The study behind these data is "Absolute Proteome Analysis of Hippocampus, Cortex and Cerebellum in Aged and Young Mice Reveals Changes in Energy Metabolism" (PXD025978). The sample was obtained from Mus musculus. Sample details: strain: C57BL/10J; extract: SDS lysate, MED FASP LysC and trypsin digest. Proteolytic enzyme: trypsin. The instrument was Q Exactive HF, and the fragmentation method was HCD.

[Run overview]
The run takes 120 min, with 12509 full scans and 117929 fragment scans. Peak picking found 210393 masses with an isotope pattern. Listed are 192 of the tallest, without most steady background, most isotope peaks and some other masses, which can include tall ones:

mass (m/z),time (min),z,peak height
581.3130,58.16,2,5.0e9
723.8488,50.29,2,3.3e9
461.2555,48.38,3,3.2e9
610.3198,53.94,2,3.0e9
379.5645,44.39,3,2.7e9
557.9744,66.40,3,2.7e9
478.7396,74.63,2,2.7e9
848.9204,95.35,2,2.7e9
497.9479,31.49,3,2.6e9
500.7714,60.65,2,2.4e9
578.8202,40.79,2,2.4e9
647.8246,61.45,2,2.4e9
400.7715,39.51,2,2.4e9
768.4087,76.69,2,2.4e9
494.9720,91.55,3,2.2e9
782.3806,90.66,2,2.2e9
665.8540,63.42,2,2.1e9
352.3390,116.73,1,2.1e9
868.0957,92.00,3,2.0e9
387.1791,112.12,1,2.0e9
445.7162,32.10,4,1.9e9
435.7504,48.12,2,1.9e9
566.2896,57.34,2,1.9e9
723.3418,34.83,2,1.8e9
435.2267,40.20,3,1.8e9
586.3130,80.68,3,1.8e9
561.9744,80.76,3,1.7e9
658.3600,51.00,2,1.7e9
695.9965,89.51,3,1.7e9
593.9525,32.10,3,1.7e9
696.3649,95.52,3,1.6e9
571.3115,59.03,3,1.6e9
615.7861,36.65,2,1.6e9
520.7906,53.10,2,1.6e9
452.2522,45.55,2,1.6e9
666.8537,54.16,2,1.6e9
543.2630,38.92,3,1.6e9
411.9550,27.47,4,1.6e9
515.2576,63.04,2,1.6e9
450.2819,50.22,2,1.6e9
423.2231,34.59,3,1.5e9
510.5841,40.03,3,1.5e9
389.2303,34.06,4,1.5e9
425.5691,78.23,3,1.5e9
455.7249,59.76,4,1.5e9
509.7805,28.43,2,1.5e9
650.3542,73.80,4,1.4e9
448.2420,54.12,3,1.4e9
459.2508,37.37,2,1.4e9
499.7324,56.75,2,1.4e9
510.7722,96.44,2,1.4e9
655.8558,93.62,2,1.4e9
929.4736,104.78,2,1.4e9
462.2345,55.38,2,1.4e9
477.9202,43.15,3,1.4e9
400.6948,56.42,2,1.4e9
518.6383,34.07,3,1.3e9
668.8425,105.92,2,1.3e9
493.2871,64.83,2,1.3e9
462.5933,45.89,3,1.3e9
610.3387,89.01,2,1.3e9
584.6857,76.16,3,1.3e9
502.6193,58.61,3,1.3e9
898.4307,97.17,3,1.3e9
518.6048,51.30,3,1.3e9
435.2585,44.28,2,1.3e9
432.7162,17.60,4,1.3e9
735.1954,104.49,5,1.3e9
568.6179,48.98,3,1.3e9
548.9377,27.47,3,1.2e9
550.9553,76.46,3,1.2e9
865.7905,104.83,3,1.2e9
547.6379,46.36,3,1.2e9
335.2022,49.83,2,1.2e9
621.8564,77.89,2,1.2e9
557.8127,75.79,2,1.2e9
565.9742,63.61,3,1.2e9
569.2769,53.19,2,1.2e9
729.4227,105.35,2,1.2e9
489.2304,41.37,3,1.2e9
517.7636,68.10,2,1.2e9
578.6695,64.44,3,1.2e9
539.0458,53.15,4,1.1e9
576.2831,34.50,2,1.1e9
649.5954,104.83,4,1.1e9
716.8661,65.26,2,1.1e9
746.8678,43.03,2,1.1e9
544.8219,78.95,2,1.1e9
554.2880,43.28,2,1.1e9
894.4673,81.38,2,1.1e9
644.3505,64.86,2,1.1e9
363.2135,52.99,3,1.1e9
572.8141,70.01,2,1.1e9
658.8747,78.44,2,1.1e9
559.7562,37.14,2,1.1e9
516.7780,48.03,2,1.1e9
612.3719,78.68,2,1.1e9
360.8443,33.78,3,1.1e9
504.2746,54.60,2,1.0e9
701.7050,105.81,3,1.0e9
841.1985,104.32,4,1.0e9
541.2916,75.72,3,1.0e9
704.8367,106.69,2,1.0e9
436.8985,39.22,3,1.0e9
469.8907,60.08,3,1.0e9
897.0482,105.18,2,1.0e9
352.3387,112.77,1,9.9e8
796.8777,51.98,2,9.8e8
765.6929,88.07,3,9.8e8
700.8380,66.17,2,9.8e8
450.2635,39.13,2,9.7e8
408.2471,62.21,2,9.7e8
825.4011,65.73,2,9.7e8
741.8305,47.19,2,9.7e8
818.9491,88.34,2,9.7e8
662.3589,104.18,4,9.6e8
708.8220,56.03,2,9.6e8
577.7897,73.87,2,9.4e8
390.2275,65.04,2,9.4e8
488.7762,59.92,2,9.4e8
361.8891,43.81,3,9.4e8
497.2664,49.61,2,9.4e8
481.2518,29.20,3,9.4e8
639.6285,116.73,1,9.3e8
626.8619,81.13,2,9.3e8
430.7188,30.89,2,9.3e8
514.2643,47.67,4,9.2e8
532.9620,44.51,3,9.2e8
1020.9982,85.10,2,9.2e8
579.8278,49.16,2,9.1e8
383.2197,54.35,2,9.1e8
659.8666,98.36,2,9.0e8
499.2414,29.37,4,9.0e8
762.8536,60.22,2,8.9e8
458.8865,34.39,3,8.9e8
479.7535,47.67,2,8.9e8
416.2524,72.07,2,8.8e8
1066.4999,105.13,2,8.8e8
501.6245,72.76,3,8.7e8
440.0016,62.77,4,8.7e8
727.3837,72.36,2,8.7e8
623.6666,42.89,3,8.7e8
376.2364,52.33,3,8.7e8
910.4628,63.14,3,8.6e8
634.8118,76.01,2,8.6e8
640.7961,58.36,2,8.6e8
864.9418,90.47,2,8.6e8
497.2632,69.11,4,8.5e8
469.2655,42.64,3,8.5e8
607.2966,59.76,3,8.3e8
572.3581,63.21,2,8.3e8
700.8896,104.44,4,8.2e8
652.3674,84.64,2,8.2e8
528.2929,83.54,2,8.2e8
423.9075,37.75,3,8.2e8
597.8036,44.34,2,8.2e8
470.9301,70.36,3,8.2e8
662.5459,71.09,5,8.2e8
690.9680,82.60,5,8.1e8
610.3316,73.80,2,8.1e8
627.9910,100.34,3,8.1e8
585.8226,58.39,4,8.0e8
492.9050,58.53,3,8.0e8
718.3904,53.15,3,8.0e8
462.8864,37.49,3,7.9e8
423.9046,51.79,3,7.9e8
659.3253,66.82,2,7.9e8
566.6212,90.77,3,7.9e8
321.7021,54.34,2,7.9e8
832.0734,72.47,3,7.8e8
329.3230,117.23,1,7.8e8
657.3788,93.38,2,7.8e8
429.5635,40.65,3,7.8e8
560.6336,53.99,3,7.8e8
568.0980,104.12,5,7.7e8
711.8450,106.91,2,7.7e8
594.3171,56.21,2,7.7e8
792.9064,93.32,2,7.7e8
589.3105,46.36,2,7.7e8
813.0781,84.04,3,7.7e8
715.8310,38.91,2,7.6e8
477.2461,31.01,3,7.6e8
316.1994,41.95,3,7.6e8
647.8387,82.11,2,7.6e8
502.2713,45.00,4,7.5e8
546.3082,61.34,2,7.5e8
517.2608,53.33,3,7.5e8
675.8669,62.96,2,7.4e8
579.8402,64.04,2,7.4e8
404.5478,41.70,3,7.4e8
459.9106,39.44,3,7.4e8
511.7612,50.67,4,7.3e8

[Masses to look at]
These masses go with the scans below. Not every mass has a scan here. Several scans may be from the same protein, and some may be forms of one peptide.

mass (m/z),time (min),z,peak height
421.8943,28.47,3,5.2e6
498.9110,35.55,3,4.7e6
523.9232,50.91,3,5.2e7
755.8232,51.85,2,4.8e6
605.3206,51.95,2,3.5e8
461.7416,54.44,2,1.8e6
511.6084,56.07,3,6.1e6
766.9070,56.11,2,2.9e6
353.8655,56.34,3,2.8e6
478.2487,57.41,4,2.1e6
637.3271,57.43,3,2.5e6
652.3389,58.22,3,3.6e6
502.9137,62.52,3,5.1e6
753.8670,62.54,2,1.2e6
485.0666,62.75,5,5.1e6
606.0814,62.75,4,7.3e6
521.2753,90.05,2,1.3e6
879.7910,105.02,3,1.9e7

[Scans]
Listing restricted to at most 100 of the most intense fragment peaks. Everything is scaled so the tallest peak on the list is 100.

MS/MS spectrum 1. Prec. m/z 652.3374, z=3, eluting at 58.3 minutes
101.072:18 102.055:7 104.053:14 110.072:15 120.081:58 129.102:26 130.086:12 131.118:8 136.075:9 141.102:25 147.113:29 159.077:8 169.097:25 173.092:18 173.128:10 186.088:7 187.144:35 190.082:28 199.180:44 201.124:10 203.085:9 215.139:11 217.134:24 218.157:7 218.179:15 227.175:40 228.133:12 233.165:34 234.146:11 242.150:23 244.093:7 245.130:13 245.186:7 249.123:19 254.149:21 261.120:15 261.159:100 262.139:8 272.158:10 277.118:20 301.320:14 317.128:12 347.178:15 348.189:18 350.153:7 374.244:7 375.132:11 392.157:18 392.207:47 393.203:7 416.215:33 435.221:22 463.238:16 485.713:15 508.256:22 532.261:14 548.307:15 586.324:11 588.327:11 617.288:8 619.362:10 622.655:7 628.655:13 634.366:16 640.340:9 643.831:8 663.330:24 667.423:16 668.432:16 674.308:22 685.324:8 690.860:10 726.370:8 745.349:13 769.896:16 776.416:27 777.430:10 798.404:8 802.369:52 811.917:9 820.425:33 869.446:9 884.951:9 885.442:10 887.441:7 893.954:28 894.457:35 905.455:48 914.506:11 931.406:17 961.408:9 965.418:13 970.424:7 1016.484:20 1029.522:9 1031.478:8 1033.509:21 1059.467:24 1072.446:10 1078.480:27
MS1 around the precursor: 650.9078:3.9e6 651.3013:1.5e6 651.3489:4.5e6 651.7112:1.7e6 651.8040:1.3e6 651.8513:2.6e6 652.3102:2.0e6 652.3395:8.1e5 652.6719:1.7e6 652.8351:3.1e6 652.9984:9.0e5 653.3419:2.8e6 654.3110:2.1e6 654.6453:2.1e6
Annotation: y1 147.113, y6 777.430, y7 914.506, y8 1029.522, y10++ 640.340, y11++ 690.860, y12++ 726.370, y13++ 769.896, y14++ 820.425, y15++ 893.954, y16+++ 628.655, b2 169.097, y1-H2O 129.102, y1-NH3 130.086, y14-NH3++ 811.917, y15-H2O++ 884.951, y15-NH3++ 885.442, a2 141.102, M immonium 104.053, H immonium 110.072, F immonium 120.081, y15++ isotope 894.457
Top hit: APFTSATHLDHVRPMFK [99%]
Probable second peptide in the scan: LLFEGAGSNPGDK, 2+, precursor 652.82. Ions: b2 227.175, y2 262.139, b3 374.244, y4 416.215, y6 617.288, y7 674.308, y8 745.349, y9 802.369, y10 931.406, y11 1078.480

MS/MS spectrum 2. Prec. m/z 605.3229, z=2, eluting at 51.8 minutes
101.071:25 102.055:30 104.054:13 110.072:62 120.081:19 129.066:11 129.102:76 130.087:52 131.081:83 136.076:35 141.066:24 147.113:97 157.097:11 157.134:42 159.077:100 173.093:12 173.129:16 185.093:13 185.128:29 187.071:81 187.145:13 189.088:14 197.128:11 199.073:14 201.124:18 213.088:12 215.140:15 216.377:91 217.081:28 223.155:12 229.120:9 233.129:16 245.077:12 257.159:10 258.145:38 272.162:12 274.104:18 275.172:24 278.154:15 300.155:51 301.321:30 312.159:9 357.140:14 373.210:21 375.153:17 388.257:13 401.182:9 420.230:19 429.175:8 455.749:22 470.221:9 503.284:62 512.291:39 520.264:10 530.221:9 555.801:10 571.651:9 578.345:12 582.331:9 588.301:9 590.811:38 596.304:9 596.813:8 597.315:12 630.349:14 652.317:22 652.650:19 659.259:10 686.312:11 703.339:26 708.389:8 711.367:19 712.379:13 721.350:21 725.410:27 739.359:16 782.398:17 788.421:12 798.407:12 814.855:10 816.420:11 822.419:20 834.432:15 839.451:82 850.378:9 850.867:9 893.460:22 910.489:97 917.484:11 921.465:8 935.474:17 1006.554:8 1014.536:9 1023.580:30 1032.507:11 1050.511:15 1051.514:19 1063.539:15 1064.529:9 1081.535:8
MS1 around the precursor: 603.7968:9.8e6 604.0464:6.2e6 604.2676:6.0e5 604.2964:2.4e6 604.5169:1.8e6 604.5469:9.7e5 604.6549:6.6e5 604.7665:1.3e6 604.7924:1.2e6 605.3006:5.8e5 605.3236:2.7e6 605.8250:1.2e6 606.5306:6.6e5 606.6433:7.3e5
Annotation: y1 147.113, y2 275.172, y4 578.345, y5 725.410, y6 839.451, y6++ 420.230, y7 910.489, y7++ 455.749, y8 1023.580, y8++ 512.291, b2 187.071, b3 300.155, b8 935.474, b9 1063.539, y1-H2O 129.102, y1-NH3 130.087, y2-H2O 257.159, y2-NH3 258.145, y5-NH3 708.389, y6-NH3 822.419, y7-NH3 893.460, y8-NH3 1006.554, a2 159.077, a3 272.162, precursor-NH3++ 596.813, Q immonium 101.071, E immonium 102.055, F immonium 120.081, precursor-NH3++ isotope 597.315
Top hit: GELANFRFQK [99%]

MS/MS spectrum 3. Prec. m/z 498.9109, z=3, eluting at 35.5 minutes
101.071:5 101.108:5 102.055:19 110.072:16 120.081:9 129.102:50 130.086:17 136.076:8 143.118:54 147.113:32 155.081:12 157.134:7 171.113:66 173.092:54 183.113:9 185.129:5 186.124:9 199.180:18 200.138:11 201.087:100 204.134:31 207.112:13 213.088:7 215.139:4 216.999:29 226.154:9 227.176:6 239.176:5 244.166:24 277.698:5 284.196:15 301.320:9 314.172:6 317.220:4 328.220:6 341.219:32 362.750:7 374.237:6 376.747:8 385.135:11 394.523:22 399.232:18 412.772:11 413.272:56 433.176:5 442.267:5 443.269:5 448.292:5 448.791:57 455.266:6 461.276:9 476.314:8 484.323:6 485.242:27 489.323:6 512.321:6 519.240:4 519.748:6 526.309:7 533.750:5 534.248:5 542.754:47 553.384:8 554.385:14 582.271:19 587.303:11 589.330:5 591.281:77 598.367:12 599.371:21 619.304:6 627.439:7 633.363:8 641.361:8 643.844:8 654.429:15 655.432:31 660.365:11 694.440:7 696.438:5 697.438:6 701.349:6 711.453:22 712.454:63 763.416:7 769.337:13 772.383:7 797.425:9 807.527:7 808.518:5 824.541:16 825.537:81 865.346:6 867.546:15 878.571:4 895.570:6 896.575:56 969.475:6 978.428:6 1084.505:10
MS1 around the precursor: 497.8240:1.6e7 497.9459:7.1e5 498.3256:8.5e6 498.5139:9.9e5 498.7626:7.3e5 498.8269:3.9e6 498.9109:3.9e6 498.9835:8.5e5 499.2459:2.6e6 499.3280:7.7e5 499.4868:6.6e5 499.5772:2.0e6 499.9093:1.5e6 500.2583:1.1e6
Annotation: y1 147.113, y2 204.134, y3 317.220, y4 374.237, y5 461.276, y6 589.330, y7 660.365, y8 797.425, y10 969.475, y10++ 485.242, y11 1084.505, y11++ 542.754, y12++ 591.281, y12+++ 394.523, b2 201.087, b3 314.172, y1-H2O 129.102, y1-NH3 130.086, y2-H2O 186.124, y11-H2O++ 533.750, y12-H2O++ 582.271, a2 173.092, int PN[+0.9840]GD 385.135, Q immonium 101.071, K immonium 101.108, E immonium 102.055, H immonium 110.072, y11-H2O++ isotope 534.248
Top hit: AELPN[+0.9840]GDHAQSGLGK [99%]

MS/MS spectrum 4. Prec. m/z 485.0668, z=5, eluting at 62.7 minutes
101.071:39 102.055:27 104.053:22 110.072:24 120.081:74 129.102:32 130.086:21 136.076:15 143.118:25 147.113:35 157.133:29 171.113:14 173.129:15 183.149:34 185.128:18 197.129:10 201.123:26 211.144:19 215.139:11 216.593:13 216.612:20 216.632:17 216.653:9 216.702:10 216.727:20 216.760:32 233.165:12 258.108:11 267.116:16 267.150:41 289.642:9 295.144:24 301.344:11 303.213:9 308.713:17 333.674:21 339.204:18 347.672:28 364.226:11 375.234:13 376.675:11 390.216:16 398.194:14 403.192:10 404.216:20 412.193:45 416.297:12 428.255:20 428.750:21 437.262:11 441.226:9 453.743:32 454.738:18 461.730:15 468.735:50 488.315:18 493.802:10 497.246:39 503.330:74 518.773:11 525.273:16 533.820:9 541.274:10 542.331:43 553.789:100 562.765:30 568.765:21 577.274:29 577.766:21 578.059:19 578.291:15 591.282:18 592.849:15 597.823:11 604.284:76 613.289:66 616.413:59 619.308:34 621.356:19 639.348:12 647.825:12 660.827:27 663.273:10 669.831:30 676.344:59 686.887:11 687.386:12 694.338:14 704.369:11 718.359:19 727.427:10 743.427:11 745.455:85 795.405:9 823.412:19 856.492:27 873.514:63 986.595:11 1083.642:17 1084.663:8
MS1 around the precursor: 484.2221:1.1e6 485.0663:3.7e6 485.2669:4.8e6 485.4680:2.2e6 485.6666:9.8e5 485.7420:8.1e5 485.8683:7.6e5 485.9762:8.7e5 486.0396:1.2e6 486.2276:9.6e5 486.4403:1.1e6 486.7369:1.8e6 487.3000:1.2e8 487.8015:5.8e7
Annotation: y1 147.113, y2 303.213, y3 416.297, y4 503.330, y5 616.413, y5++ 308.713, y6 745.455, y7 873.514, y7++ 437.262, y8 986.595, y8++ 493.802, y9 1083.642, y9++ 542.331, y10++ 592.849, y12++ 686.887, y13++ 743.427, b2 185.128, b8++ 404.216, b9++ 468.735, b10++ 525.273, b11++ 553.789, b12++ 619.308, b13++ 669.831, b14++ 718.359, y1-H2O 129.102, y1-NH3 130.086, y6-H2O++ 364.226, y7-NH3 856.492, y7-H2O++ 428.255, y7-NH3++ 428.750, y9-NH3++ 533.820, b13-H2O++ 660.827, a2 157.133, int LG-CO 143.118, int LG 171.113, int LS-CO 173.129, int PL-CO 183.149, int LS 201.123, int PL 211.144, int QE 258.108, int PLQ 339.204, Q immonium 101.071, E immonium 102.055, M immonium 104.053, H immonium 110.072, y12++ isotope 687.386
Top hit: IAQGRSGHELGMTPLQELSLRK [99%]

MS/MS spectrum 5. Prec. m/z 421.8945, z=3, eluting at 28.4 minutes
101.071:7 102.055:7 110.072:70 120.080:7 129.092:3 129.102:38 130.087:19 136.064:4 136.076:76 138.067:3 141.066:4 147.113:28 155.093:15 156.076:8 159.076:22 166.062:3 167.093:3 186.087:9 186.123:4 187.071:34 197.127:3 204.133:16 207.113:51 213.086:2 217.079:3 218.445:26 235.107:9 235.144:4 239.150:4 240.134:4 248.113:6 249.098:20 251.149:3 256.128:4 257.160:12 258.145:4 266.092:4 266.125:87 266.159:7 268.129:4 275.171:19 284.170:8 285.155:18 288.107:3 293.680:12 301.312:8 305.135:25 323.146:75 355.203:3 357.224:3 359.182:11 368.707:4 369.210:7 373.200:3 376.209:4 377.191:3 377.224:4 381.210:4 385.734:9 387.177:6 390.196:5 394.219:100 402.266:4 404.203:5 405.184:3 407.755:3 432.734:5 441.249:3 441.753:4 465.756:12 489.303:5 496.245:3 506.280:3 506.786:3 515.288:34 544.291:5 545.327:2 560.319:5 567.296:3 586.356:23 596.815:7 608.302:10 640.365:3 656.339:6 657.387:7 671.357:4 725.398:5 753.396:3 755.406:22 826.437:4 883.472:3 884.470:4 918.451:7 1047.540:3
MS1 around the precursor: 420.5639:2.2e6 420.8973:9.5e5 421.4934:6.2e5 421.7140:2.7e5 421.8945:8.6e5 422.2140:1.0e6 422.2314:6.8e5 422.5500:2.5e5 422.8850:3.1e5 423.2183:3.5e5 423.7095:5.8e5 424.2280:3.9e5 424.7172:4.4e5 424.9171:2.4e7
Annotation: y1 147.113, y2 204.133, y3 275.171, y4 390.196, y9++ 465.756, y10++ 515.288, y11++ 596.815, b2 235.107, y1-H2O 129.102, y1-NH3 130.087, y2-H2O 186.123, y3-H2O 257.160, y3-NH3 258.145, y10-H2O++ 506.280, a2 207.113, int VTR 357.224, Y immonium 136.076, y10-H2O++ isotope 506.786
Top hit: AYVTRSPVDAGK [99%]

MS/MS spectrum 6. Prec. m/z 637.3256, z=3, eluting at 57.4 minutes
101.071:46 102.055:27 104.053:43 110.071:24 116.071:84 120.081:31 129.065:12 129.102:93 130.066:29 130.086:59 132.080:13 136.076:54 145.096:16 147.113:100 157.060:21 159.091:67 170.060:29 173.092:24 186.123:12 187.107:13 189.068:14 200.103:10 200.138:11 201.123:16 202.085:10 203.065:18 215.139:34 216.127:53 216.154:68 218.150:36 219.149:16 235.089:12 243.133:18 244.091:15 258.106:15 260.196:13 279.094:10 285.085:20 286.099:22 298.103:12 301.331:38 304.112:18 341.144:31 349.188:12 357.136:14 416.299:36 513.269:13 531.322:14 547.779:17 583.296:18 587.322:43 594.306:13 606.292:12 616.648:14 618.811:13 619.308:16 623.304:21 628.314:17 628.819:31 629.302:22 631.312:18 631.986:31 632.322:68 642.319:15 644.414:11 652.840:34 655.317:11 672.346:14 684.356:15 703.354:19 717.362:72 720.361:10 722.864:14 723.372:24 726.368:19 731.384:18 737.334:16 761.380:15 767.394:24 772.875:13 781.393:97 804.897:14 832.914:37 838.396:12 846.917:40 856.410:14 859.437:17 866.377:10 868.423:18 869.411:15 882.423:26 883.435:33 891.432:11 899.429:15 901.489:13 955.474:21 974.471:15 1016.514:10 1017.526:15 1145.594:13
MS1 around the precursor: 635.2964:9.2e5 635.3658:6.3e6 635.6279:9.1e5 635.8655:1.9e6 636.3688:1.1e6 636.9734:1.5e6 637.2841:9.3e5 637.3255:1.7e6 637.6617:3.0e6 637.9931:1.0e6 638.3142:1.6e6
Annotation: y1 147.113, y2 218.150, y3 349.188, y5 606.292, y6 737.334, y7 866.377, b9++ 587.322, b10++ 652.840, b11++ 717.362, b12++ 781.393, b13++ 846.917, b14++ 882.423, y1-H2O 129.102, y1-NH3 130.086, y2-H2O 200.138, y2-NH3 201.123, y13-NH3++ 804.897, b12-NH3++ 772.875, b13-NH3++ 838.396, a1 101.071, precursor-H2O+++ 631.312, E immonium 102.055, M immonium 104.053, Y immonium 136.076
Top hit: QRRLLYN[+0.9840]VEMEQMAK [90%]

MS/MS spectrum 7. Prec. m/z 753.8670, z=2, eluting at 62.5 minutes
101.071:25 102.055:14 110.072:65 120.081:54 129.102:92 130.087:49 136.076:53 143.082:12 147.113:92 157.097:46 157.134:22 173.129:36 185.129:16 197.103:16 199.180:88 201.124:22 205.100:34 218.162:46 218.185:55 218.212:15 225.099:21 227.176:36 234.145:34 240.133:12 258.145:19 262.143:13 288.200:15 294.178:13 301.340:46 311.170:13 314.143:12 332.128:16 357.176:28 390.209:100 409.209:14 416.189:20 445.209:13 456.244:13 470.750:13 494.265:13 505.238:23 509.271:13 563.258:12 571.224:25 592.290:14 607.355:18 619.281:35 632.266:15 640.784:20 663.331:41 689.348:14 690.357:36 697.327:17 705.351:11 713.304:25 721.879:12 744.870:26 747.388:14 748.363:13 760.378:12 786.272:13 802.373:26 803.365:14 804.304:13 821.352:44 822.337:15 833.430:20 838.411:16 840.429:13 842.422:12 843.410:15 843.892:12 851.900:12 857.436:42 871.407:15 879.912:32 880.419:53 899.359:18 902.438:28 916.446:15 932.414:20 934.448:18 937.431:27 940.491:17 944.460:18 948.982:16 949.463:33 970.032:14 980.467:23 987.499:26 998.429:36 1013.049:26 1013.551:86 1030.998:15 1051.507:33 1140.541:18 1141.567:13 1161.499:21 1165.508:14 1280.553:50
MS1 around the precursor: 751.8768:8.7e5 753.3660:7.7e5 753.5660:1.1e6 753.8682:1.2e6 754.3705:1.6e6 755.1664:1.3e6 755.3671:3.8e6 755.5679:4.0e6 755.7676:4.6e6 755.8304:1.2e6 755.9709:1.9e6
Annotation: y1 147.113, y2 234.145, y10 1165.508, y11 1280.553, y11++ 640.784, y12++ 697.327, b2 227.176, b4 445.209, b8 902.438, y1-H2O 129.102, y1-NH3 130.087, y7-H2O 803.365, y8-NH3 932.414, y11-NH3++ 632.266, a2 199.180, precursor-H2O++ 744.870, int LDC 332.128, Q immonium 101.071, E immonium 102.055, H immonium 110.072, F immonium 120.081
Top hit: LLDCLQESHSFSK [99%]

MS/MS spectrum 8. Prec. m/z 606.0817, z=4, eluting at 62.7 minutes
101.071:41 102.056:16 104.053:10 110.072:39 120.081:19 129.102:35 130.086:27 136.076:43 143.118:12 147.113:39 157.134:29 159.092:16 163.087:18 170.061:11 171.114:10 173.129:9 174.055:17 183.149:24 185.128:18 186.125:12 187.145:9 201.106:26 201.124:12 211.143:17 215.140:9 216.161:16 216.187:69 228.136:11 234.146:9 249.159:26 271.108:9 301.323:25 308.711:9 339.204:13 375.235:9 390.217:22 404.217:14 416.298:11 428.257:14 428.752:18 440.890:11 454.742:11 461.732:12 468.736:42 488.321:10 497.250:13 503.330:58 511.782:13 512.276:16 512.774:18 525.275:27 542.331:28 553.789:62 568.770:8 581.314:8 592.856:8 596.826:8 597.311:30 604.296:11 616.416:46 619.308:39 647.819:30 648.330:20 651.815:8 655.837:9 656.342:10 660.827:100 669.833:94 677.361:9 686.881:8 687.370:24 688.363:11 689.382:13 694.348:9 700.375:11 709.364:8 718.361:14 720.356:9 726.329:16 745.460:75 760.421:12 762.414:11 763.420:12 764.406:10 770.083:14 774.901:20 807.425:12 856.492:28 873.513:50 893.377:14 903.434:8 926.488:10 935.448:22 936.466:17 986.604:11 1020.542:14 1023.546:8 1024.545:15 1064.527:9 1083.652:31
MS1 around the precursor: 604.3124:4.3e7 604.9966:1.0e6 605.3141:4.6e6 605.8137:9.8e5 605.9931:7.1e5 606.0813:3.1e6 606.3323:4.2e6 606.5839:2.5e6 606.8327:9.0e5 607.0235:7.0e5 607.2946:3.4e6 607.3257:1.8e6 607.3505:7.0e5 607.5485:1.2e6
The same neutral mass as scan 4, at another charge and at about the same time. Recurring here: that scan's y5++, y6, y7, y8, y9, y9++, y10++ and y12++.
Annotation: y1 147.113, y3 416.298, y4 503.330, y5 616.416, y5++ 308.711, y6 745.460, y6+++ 249.159, y7 873.513, y8 986.604, y9 1083.652, y9++ 542.331, y10++ 592.856, y12++ 686.881, y21+++ 770.083, b2 185.128, b8 807.425, b8++ 404.217, b9 936.466, b9++ 468.736, b10++ 525.275, b11++ 553.789, b12++ 619.308, b13++ 669.833, b14++ 718.361, b15++ 774.901, y1-H2O 129.102, y1-NH3 130.086, y7-NH3 856.492, y7-H2O++ 428.257, y7-NH3++ 428.752, b13-H2O++ 660.827, b14-H2O++ 709.364, a2 157.134, int LG-CO 143.118, int LG 171.114, int LS-CO 173.129, int PL-CO 183.149, int LS 201.124, int PL 211.143, int PLQ 339.204, Q immonium 101.071, E immonium 102.056, M immonium 104.053, H immonium 110.072
Top hit: IAQGRSGHELGMTPLQELSLRK [99%]

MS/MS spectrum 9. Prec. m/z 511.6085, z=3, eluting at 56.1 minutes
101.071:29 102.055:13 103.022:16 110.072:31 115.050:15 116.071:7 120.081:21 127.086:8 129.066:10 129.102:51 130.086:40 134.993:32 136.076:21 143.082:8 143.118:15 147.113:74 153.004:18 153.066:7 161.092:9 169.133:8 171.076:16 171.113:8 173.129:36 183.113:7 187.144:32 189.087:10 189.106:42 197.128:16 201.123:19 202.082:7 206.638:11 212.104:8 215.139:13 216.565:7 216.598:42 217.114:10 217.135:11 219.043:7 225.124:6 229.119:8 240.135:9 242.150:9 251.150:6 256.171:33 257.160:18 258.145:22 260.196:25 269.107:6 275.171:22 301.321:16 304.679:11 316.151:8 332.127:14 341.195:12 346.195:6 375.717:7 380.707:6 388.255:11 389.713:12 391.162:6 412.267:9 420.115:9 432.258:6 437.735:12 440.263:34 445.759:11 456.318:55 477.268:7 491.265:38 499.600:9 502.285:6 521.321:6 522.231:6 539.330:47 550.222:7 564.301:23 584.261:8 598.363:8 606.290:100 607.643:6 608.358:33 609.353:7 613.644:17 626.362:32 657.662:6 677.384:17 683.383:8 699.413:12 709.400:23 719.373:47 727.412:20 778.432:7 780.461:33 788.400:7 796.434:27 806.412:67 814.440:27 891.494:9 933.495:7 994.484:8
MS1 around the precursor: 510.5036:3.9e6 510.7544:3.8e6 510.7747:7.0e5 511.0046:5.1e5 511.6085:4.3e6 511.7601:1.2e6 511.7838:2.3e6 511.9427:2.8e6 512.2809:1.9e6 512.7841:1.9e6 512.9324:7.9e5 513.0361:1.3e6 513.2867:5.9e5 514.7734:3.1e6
Annotation: y1 147.113, y2 275.171, y3 388.255, y4 491.265, y5 606.290, y6 719.373, y7 806.412, y9 994.484, b3 341.195, b4 440.263, b5 539.330, b6 626.362, b7 727.412, b8 814.440, y1-H2O 129.102, y1-NH3 130.086, y2-H2O 257.160, y2-NH3 258.145, y7-H2O 788.400, b5-H2O 521.321, b6-H2O 608.358, b6-H2O++ 304.679, b7-H2O 709.400, b8-H2O 796.434, a4 412.267, a6 598.363, a7 699.413, int SLD 316.151, int LDC 332.127, Q immonium 101.071
Top hit: SPRVVSTSLDCLQK [99%]

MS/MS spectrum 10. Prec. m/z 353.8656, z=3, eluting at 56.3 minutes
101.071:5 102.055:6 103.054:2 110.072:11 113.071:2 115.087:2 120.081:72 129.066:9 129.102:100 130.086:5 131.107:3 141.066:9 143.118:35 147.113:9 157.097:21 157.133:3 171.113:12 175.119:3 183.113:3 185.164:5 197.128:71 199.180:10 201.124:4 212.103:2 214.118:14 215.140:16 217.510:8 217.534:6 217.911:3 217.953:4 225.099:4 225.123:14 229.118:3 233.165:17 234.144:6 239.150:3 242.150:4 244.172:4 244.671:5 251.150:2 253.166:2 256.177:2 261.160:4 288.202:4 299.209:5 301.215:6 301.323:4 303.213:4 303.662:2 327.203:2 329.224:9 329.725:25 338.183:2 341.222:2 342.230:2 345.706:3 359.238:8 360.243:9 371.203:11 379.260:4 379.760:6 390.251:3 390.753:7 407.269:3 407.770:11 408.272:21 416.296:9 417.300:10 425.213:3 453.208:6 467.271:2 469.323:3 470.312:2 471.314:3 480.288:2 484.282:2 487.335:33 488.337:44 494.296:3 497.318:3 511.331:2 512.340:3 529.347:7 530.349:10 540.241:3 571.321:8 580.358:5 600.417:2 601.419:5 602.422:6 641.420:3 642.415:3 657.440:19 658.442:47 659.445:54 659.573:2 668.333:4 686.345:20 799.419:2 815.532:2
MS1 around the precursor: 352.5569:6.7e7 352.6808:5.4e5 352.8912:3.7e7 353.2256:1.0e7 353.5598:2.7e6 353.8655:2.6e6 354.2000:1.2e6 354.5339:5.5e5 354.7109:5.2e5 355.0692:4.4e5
Annotation: y1 147.113, y2 234.144, y3 371.203, y4 484.282, y5 571.321, y6 686.345, y7 799.419, b2 261.160, y1-H2O 129.102, y1-NH3 130.086, y6-H2O 668.333, a2 233.165, H immonium 110.072, F immonium 120.081
Top hit: FLIDSIHSK [99%]
Probable second peptide in the scan: ELGVGLALRK, 3+, precursor 352.56. Ions: y2 303.213, y3 416.296, y4 487.335, y5 600.417, y6 657.440

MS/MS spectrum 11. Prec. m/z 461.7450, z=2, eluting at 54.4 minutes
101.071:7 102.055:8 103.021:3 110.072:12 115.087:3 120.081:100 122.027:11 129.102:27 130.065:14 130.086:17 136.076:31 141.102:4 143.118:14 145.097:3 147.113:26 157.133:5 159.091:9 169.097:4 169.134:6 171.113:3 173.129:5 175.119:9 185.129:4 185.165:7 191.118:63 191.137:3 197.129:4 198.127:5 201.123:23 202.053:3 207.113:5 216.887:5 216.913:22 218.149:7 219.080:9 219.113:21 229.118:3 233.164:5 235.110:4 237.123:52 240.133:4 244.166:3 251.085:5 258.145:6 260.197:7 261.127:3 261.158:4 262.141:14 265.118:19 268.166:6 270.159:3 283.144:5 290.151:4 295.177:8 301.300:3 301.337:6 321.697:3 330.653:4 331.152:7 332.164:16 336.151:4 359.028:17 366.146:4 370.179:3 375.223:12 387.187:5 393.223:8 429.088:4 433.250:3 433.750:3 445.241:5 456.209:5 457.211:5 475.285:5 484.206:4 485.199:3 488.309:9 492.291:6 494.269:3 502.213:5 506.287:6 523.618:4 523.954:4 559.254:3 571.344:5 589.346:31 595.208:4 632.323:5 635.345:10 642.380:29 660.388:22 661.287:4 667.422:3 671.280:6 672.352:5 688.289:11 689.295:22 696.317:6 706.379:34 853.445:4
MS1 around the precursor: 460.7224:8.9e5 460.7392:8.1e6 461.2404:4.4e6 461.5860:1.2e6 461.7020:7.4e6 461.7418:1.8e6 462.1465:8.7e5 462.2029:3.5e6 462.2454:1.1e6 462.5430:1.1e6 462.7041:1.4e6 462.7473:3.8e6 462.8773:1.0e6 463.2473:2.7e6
Annotation: none made
Top hit: no confident match

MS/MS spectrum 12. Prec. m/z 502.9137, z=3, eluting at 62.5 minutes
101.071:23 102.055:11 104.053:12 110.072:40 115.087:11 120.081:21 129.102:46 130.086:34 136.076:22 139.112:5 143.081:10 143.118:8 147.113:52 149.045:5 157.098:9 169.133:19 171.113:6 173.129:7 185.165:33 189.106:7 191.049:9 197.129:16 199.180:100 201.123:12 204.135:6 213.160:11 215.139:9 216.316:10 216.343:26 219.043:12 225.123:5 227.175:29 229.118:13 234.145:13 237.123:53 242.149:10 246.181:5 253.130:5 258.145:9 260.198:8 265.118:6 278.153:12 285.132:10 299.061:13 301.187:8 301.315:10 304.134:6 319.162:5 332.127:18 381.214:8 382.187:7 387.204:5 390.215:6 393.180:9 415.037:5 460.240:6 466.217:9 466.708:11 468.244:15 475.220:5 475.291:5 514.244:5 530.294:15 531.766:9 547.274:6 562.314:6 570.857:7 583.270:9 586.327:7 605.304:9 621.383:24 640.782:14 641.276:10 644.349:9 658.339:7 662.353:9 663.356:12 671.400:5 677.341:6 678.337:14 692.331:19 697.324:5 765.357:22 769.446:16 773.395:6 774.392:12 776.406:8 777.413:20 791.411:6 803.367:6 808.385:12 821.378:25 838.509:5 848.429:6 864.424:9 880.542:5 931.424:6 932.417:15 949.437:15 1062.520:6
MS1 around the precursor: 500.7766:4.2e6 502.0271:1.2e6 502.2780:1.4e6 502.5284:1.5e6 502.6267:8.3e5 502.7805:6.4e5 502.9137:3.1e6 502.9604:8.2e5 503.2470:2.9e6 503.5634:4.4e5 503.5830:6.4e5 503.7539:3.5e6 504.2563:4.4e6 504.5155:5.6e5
Same neutral mass as scan 7, in a different charge state and at about the same time. Shared peaks include that scan's b2, y1, y2, y11++ and y12++.
Annotation: y1 147.113, y2 234.145, y3 381.214, y4 468.244, y5 605.304, y6 692.331, y7 821.378, y8 949.437, y8++ 475.220, y9 1062.520, y9++ 531.766, y10++ 583.270, y11++ 640.782, y12++ 697.324, b2 227.175, y1-H2O 129.102, y1-NH3 130.086, y7-H2O 803.367, y8-H2O 931.424, y8-NH3 932.417, y8-H2O++ 466.217, y8-NH3++ 466.708, a2 199.180, int LDC 332.127, Q immonium 101.071, E immonium 102.055, H immonium 110.072, F immonium 120.081
Top hit: LLDCLQESHSFSK [99%]

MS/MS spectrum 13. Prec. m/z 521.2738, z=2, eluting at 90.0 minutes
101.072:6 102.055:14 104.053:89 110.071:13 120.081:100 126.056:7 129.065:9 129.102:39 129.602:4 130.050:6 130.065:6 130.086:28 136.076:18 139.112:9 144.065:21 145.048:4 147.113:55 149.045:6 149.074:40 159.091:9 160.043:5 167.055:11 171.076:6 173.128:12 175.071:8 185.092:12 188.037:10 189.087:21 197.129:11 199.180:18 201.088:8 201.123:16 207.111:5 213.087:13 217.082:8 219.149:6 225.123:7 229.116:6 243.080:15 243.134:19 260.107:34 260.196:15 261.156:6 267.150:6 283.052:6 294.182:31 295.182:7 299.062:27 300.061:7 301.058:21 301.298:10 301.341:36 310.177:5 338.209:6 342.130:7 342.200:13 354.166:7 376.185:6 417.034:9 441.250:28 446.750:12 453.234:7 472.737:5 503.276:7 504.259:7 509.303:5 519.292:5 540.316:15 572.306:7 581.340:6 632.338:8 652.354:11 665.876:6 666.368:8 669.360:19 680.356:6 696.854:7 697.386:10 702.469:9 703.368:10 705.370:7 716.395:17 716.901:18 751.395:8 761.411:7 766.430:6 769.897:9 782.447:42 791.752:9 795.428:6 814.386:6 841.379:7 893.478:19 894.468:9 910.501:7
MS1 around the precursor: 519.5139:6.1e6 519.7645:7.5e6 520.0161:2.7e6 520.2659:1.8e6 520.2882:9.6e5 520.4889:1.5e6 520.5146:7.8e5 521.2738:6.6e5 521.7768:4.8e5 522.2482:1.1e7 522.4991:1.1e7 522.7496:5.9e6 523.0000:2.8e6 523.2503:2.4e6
Annotation: y1 147.113, y2 294.182, y3 441.250, y4 540.316, y5 669.360, y6 782.447, y7 910.501, b2 260.107, y1-H2O 129.102, y1-NH3 130.086, y7-NH3 893.478, y7-H2O++ 446.750, b2-NH3 243.080, int IEV 342.200, int EVF 376.185, Q immonium 101.072, E immonium 102.055, M immonium 104.053, F immonium 120.081
Top hit: MQIEVFFK [99%]

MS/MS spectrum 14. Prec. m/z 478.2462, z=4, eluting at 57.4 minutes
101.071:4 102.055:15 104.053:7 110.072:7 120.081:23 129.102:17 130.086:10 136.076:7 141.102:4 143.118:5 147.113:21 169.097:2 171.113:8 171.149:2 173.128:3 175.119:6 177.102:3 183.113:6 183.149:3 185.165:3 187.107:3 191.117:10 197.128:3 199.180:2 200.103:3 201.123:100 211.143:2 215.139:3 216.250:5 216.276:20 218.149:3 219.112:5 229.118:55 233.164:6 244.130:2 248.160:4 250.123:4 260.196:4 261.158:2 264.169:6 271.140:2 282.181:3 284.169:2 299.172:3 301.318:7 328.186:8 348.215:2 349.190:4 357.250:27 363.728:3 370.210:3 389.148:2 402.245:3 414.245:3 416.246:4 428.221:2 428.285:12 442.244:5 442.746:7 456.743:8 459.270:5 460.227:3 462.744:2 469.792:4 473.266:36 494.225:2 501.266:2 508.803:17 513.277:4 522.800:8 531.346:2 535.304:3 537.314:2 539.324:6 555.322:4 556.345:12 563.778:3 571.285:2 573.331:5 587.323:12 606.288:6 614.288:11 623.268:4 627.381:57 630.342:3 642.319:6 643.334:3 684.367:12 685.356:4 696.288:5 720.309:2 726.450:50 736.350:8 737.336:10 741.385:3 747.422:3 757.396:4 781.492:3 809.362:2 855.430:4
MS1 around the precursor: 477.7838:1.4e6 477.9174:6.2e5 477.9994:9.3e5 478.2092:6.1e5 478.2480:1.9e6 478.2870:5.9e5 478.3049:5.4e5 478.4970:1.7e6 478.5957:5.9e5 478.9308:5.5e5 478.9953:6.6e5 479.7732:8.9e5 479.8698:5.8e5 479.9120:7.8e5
Annotation: y1 147.113, y2 218.149, y3 349.190, y5 606.288, y6 737.336, b7++ 473.266, b8++ 522.800, b9++ 587.323, y1-H2O 129.102, y1-NH3 130.086, y2-NH3 201.123, y4-NH3 460.227, y6-NH3 720.309, a1 101.071, int MEQ 389.148, E immonium 102.055, M immonium 104.053, Y immonium 136.076
Top hit: QRRLLYN[+0.9840]VEMEQMAK [50%]; or Q[+0.9840]RRLLYNVEMEQMAK [40%]
Same sequence; the site is what is uncertain.

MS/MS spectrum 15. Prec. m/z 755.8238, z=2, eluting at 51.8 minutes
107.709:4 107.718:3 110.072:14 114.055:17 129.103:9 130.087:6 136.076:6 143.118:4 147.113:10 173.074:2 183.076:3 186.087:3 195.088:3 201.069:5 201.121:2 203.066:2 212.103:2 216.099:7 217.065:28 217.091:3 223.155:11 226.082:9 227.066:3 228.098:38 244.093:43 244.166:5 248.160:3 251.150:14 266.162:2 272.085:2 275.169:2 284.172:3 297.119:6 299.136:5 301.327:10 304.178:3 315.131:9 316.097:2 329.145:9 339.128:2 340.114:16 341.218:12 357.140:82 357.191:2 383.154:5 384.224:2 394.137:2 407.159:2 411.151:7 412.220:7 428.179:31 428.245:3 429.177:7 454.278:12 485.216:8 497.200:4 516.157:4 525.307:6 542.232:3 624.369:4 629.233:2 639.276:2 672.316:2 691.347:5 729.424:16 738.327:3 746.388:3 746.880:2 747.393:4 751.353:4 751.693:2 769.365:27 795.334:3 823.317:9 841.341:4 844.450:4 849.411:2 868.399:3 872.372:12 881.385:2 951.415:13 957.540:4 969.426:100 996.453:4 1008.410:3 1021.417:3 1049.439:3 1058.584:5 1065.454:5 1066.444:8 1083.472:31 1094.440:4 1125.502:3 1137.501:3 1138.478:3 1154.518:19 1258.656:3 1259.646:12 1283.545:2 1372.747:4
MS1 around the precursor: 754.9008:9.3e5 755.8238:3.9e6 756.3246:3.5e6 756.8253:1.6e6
Annotation: y1 147.113, y2 284.172, y4 454.278, y6 672.316, y7 769.365, y8 872.372, y9 969.426, y9++ 485.216, y10 1083.472, y10++ 542.232, y11 1154.518, y12 1283.545, b1 114.055, b2 228.098, b3 357.140, b4 428.179, b6 639.276, y1-H2O 129.103, y1-NH3 130.087, y2-H2O 266.162, y7-H2O 751.353, y9-H2O 951.415, y10-H2O 1065.454, y10-NH3 1066.444, b3-H2O 339.128, b3-NH3 340.114, b4-NH3 411.151, a3 329.145, int PC-CO 173.074, int AN 186.087, int GH 195.088, int PC 201.069, int NP 212.103, int NE-CO 216.099, int NE-H2O 226.082, int NE 244.093, int NEA-H2O 297.119, int NEA 315.131, int PCD 316.097, int PCDI 429.177, int PCPCD 516.157, H immonium 110.072
Top hit: [+42.0106]-ANEANPCPCDIGHK [99%]

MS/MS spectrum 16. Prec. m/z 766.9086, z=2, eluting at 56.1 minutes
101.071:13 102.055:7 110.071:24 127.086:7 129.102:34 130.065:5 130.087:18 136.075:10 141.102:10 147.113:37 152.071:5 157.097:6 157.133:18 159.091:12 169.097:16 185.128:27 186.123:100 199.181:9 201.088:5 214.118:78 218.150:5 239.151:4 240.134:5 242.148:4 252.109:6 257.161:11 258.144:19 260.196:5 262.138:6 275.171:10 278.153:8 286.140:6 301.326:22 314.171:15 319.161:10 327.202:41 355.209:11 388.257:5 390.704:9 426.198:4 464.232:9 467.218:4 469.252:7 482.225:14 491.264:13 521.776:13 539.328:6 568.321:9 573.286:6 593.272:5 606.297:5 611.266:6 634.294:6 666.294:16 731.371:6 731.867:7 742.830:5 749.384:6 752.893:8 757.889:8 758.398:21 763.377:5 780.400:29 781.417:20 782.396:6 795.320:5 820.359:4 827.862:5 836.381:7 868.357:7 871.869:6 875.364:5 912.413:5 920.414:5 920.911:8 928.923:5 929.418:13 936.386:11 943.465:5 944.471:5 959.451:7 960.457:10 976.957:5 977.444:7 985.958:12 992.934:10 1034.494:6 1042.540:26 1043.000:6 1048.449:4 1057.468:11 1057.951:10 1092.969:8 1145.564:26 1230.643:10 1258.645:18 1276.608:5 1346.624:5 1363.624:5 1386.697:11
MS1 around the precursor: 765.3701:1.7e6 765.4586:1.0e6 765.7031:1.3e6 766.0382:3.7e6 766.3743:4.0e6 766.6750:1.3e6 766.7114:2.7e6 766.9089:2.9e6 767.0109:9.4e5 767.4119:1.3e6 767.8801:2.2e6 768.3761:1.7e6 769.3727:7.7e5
The same neutral mass as scan 9, at another charge and at about the same time. Recurring here: scan 9's b5, y1, y2, y3, y4 and y5.
Annotation: y1 147.113, y2 275.171, y3 388.257, y4 491.264, y5 606.297, b5 539.328, b10 1042.540, b10++ 521.776, b11 1145.564, b11++ 573.286, b12 1258.645, b13 1386.697, y1-H2O 129.102, y1-NH3 130.087, y2-H2O 257.161, y2-NH3 258.144, y9-NH3 977.444, b7-H2O++ 355.209, a2 157.097, a12 1230.643, precursor-H2O++ 757.889, precursor-NH3++ 758.398, Q immonium 101.071
Top hit: SPRVVSTSLDCLQK [90%]

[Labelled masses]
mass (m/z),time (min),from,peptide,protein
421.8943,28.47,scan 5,AYVTRSPVDAGK,Cmbl
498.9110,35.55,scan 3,AELPN[+0.9840]GDHAQSGLGK,Arfgef2
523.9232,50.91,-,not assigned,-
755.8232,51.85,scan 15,[+42.0106]-ANEANPCPCDIGHK,Cmbl
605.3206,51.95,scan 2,GELANFRFQK,Arfgef2 (or a close relative)
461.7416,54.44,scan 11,not assigned,-
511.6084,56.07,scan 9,SPRVVSTSLDCLQK,Arfgef2
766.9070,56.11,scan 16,SPRVVSTSLDCLQK,Arfgef2
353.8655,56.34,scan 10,FLIDSIHSK,Ranbp6
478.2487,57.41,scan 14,QRRLLYN[+0.9840]VEMEQMAK (site uncertain),Arfgef2
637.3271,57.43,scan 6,QRRLLYN[+0.9840]VEMEQMAK,Arfgef2
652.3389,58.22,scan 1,APFTSATHLDHVRPMFK,Arfgef2
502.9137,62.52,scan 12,LLDCLQESHSFSK,Arfgef2
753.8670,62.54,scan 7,LLDCLQESHSFSK,Arfgef2
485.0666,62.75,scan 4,IAQGRSGHELGMTPLQELSLRK,Arfgef2
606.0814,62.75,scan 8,IAQGRSGHELGMTPLQELSLRK,Arfgef2
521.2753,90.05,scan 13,MQIEVFFK,Arfgef2 (or a close relative)
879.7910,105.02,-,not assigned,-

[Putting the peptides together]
- Scans 1, 2, 3, 4, 6, 7, 8, 9, 12, 13, 14 and 16: 8 peptides of Brefeldin A-inhibited guanine nucleotide-exchange protein 2 (Arfgef2, A2A5R2). These scans cover residues 80-93, 248-262, 479-486, 547-568, 858-872, 886-902, 1179-1188 and 1621-1633 of its 1792 residues. 2 of the peptides could also come from a close relative.
- Scans 5 and 15: 2 peptides of Carboxymethylenebutenolidase homolog (Cmbl, Q8R1G2). These scans cover residues 2-15 and 32-43 of its 245 residues.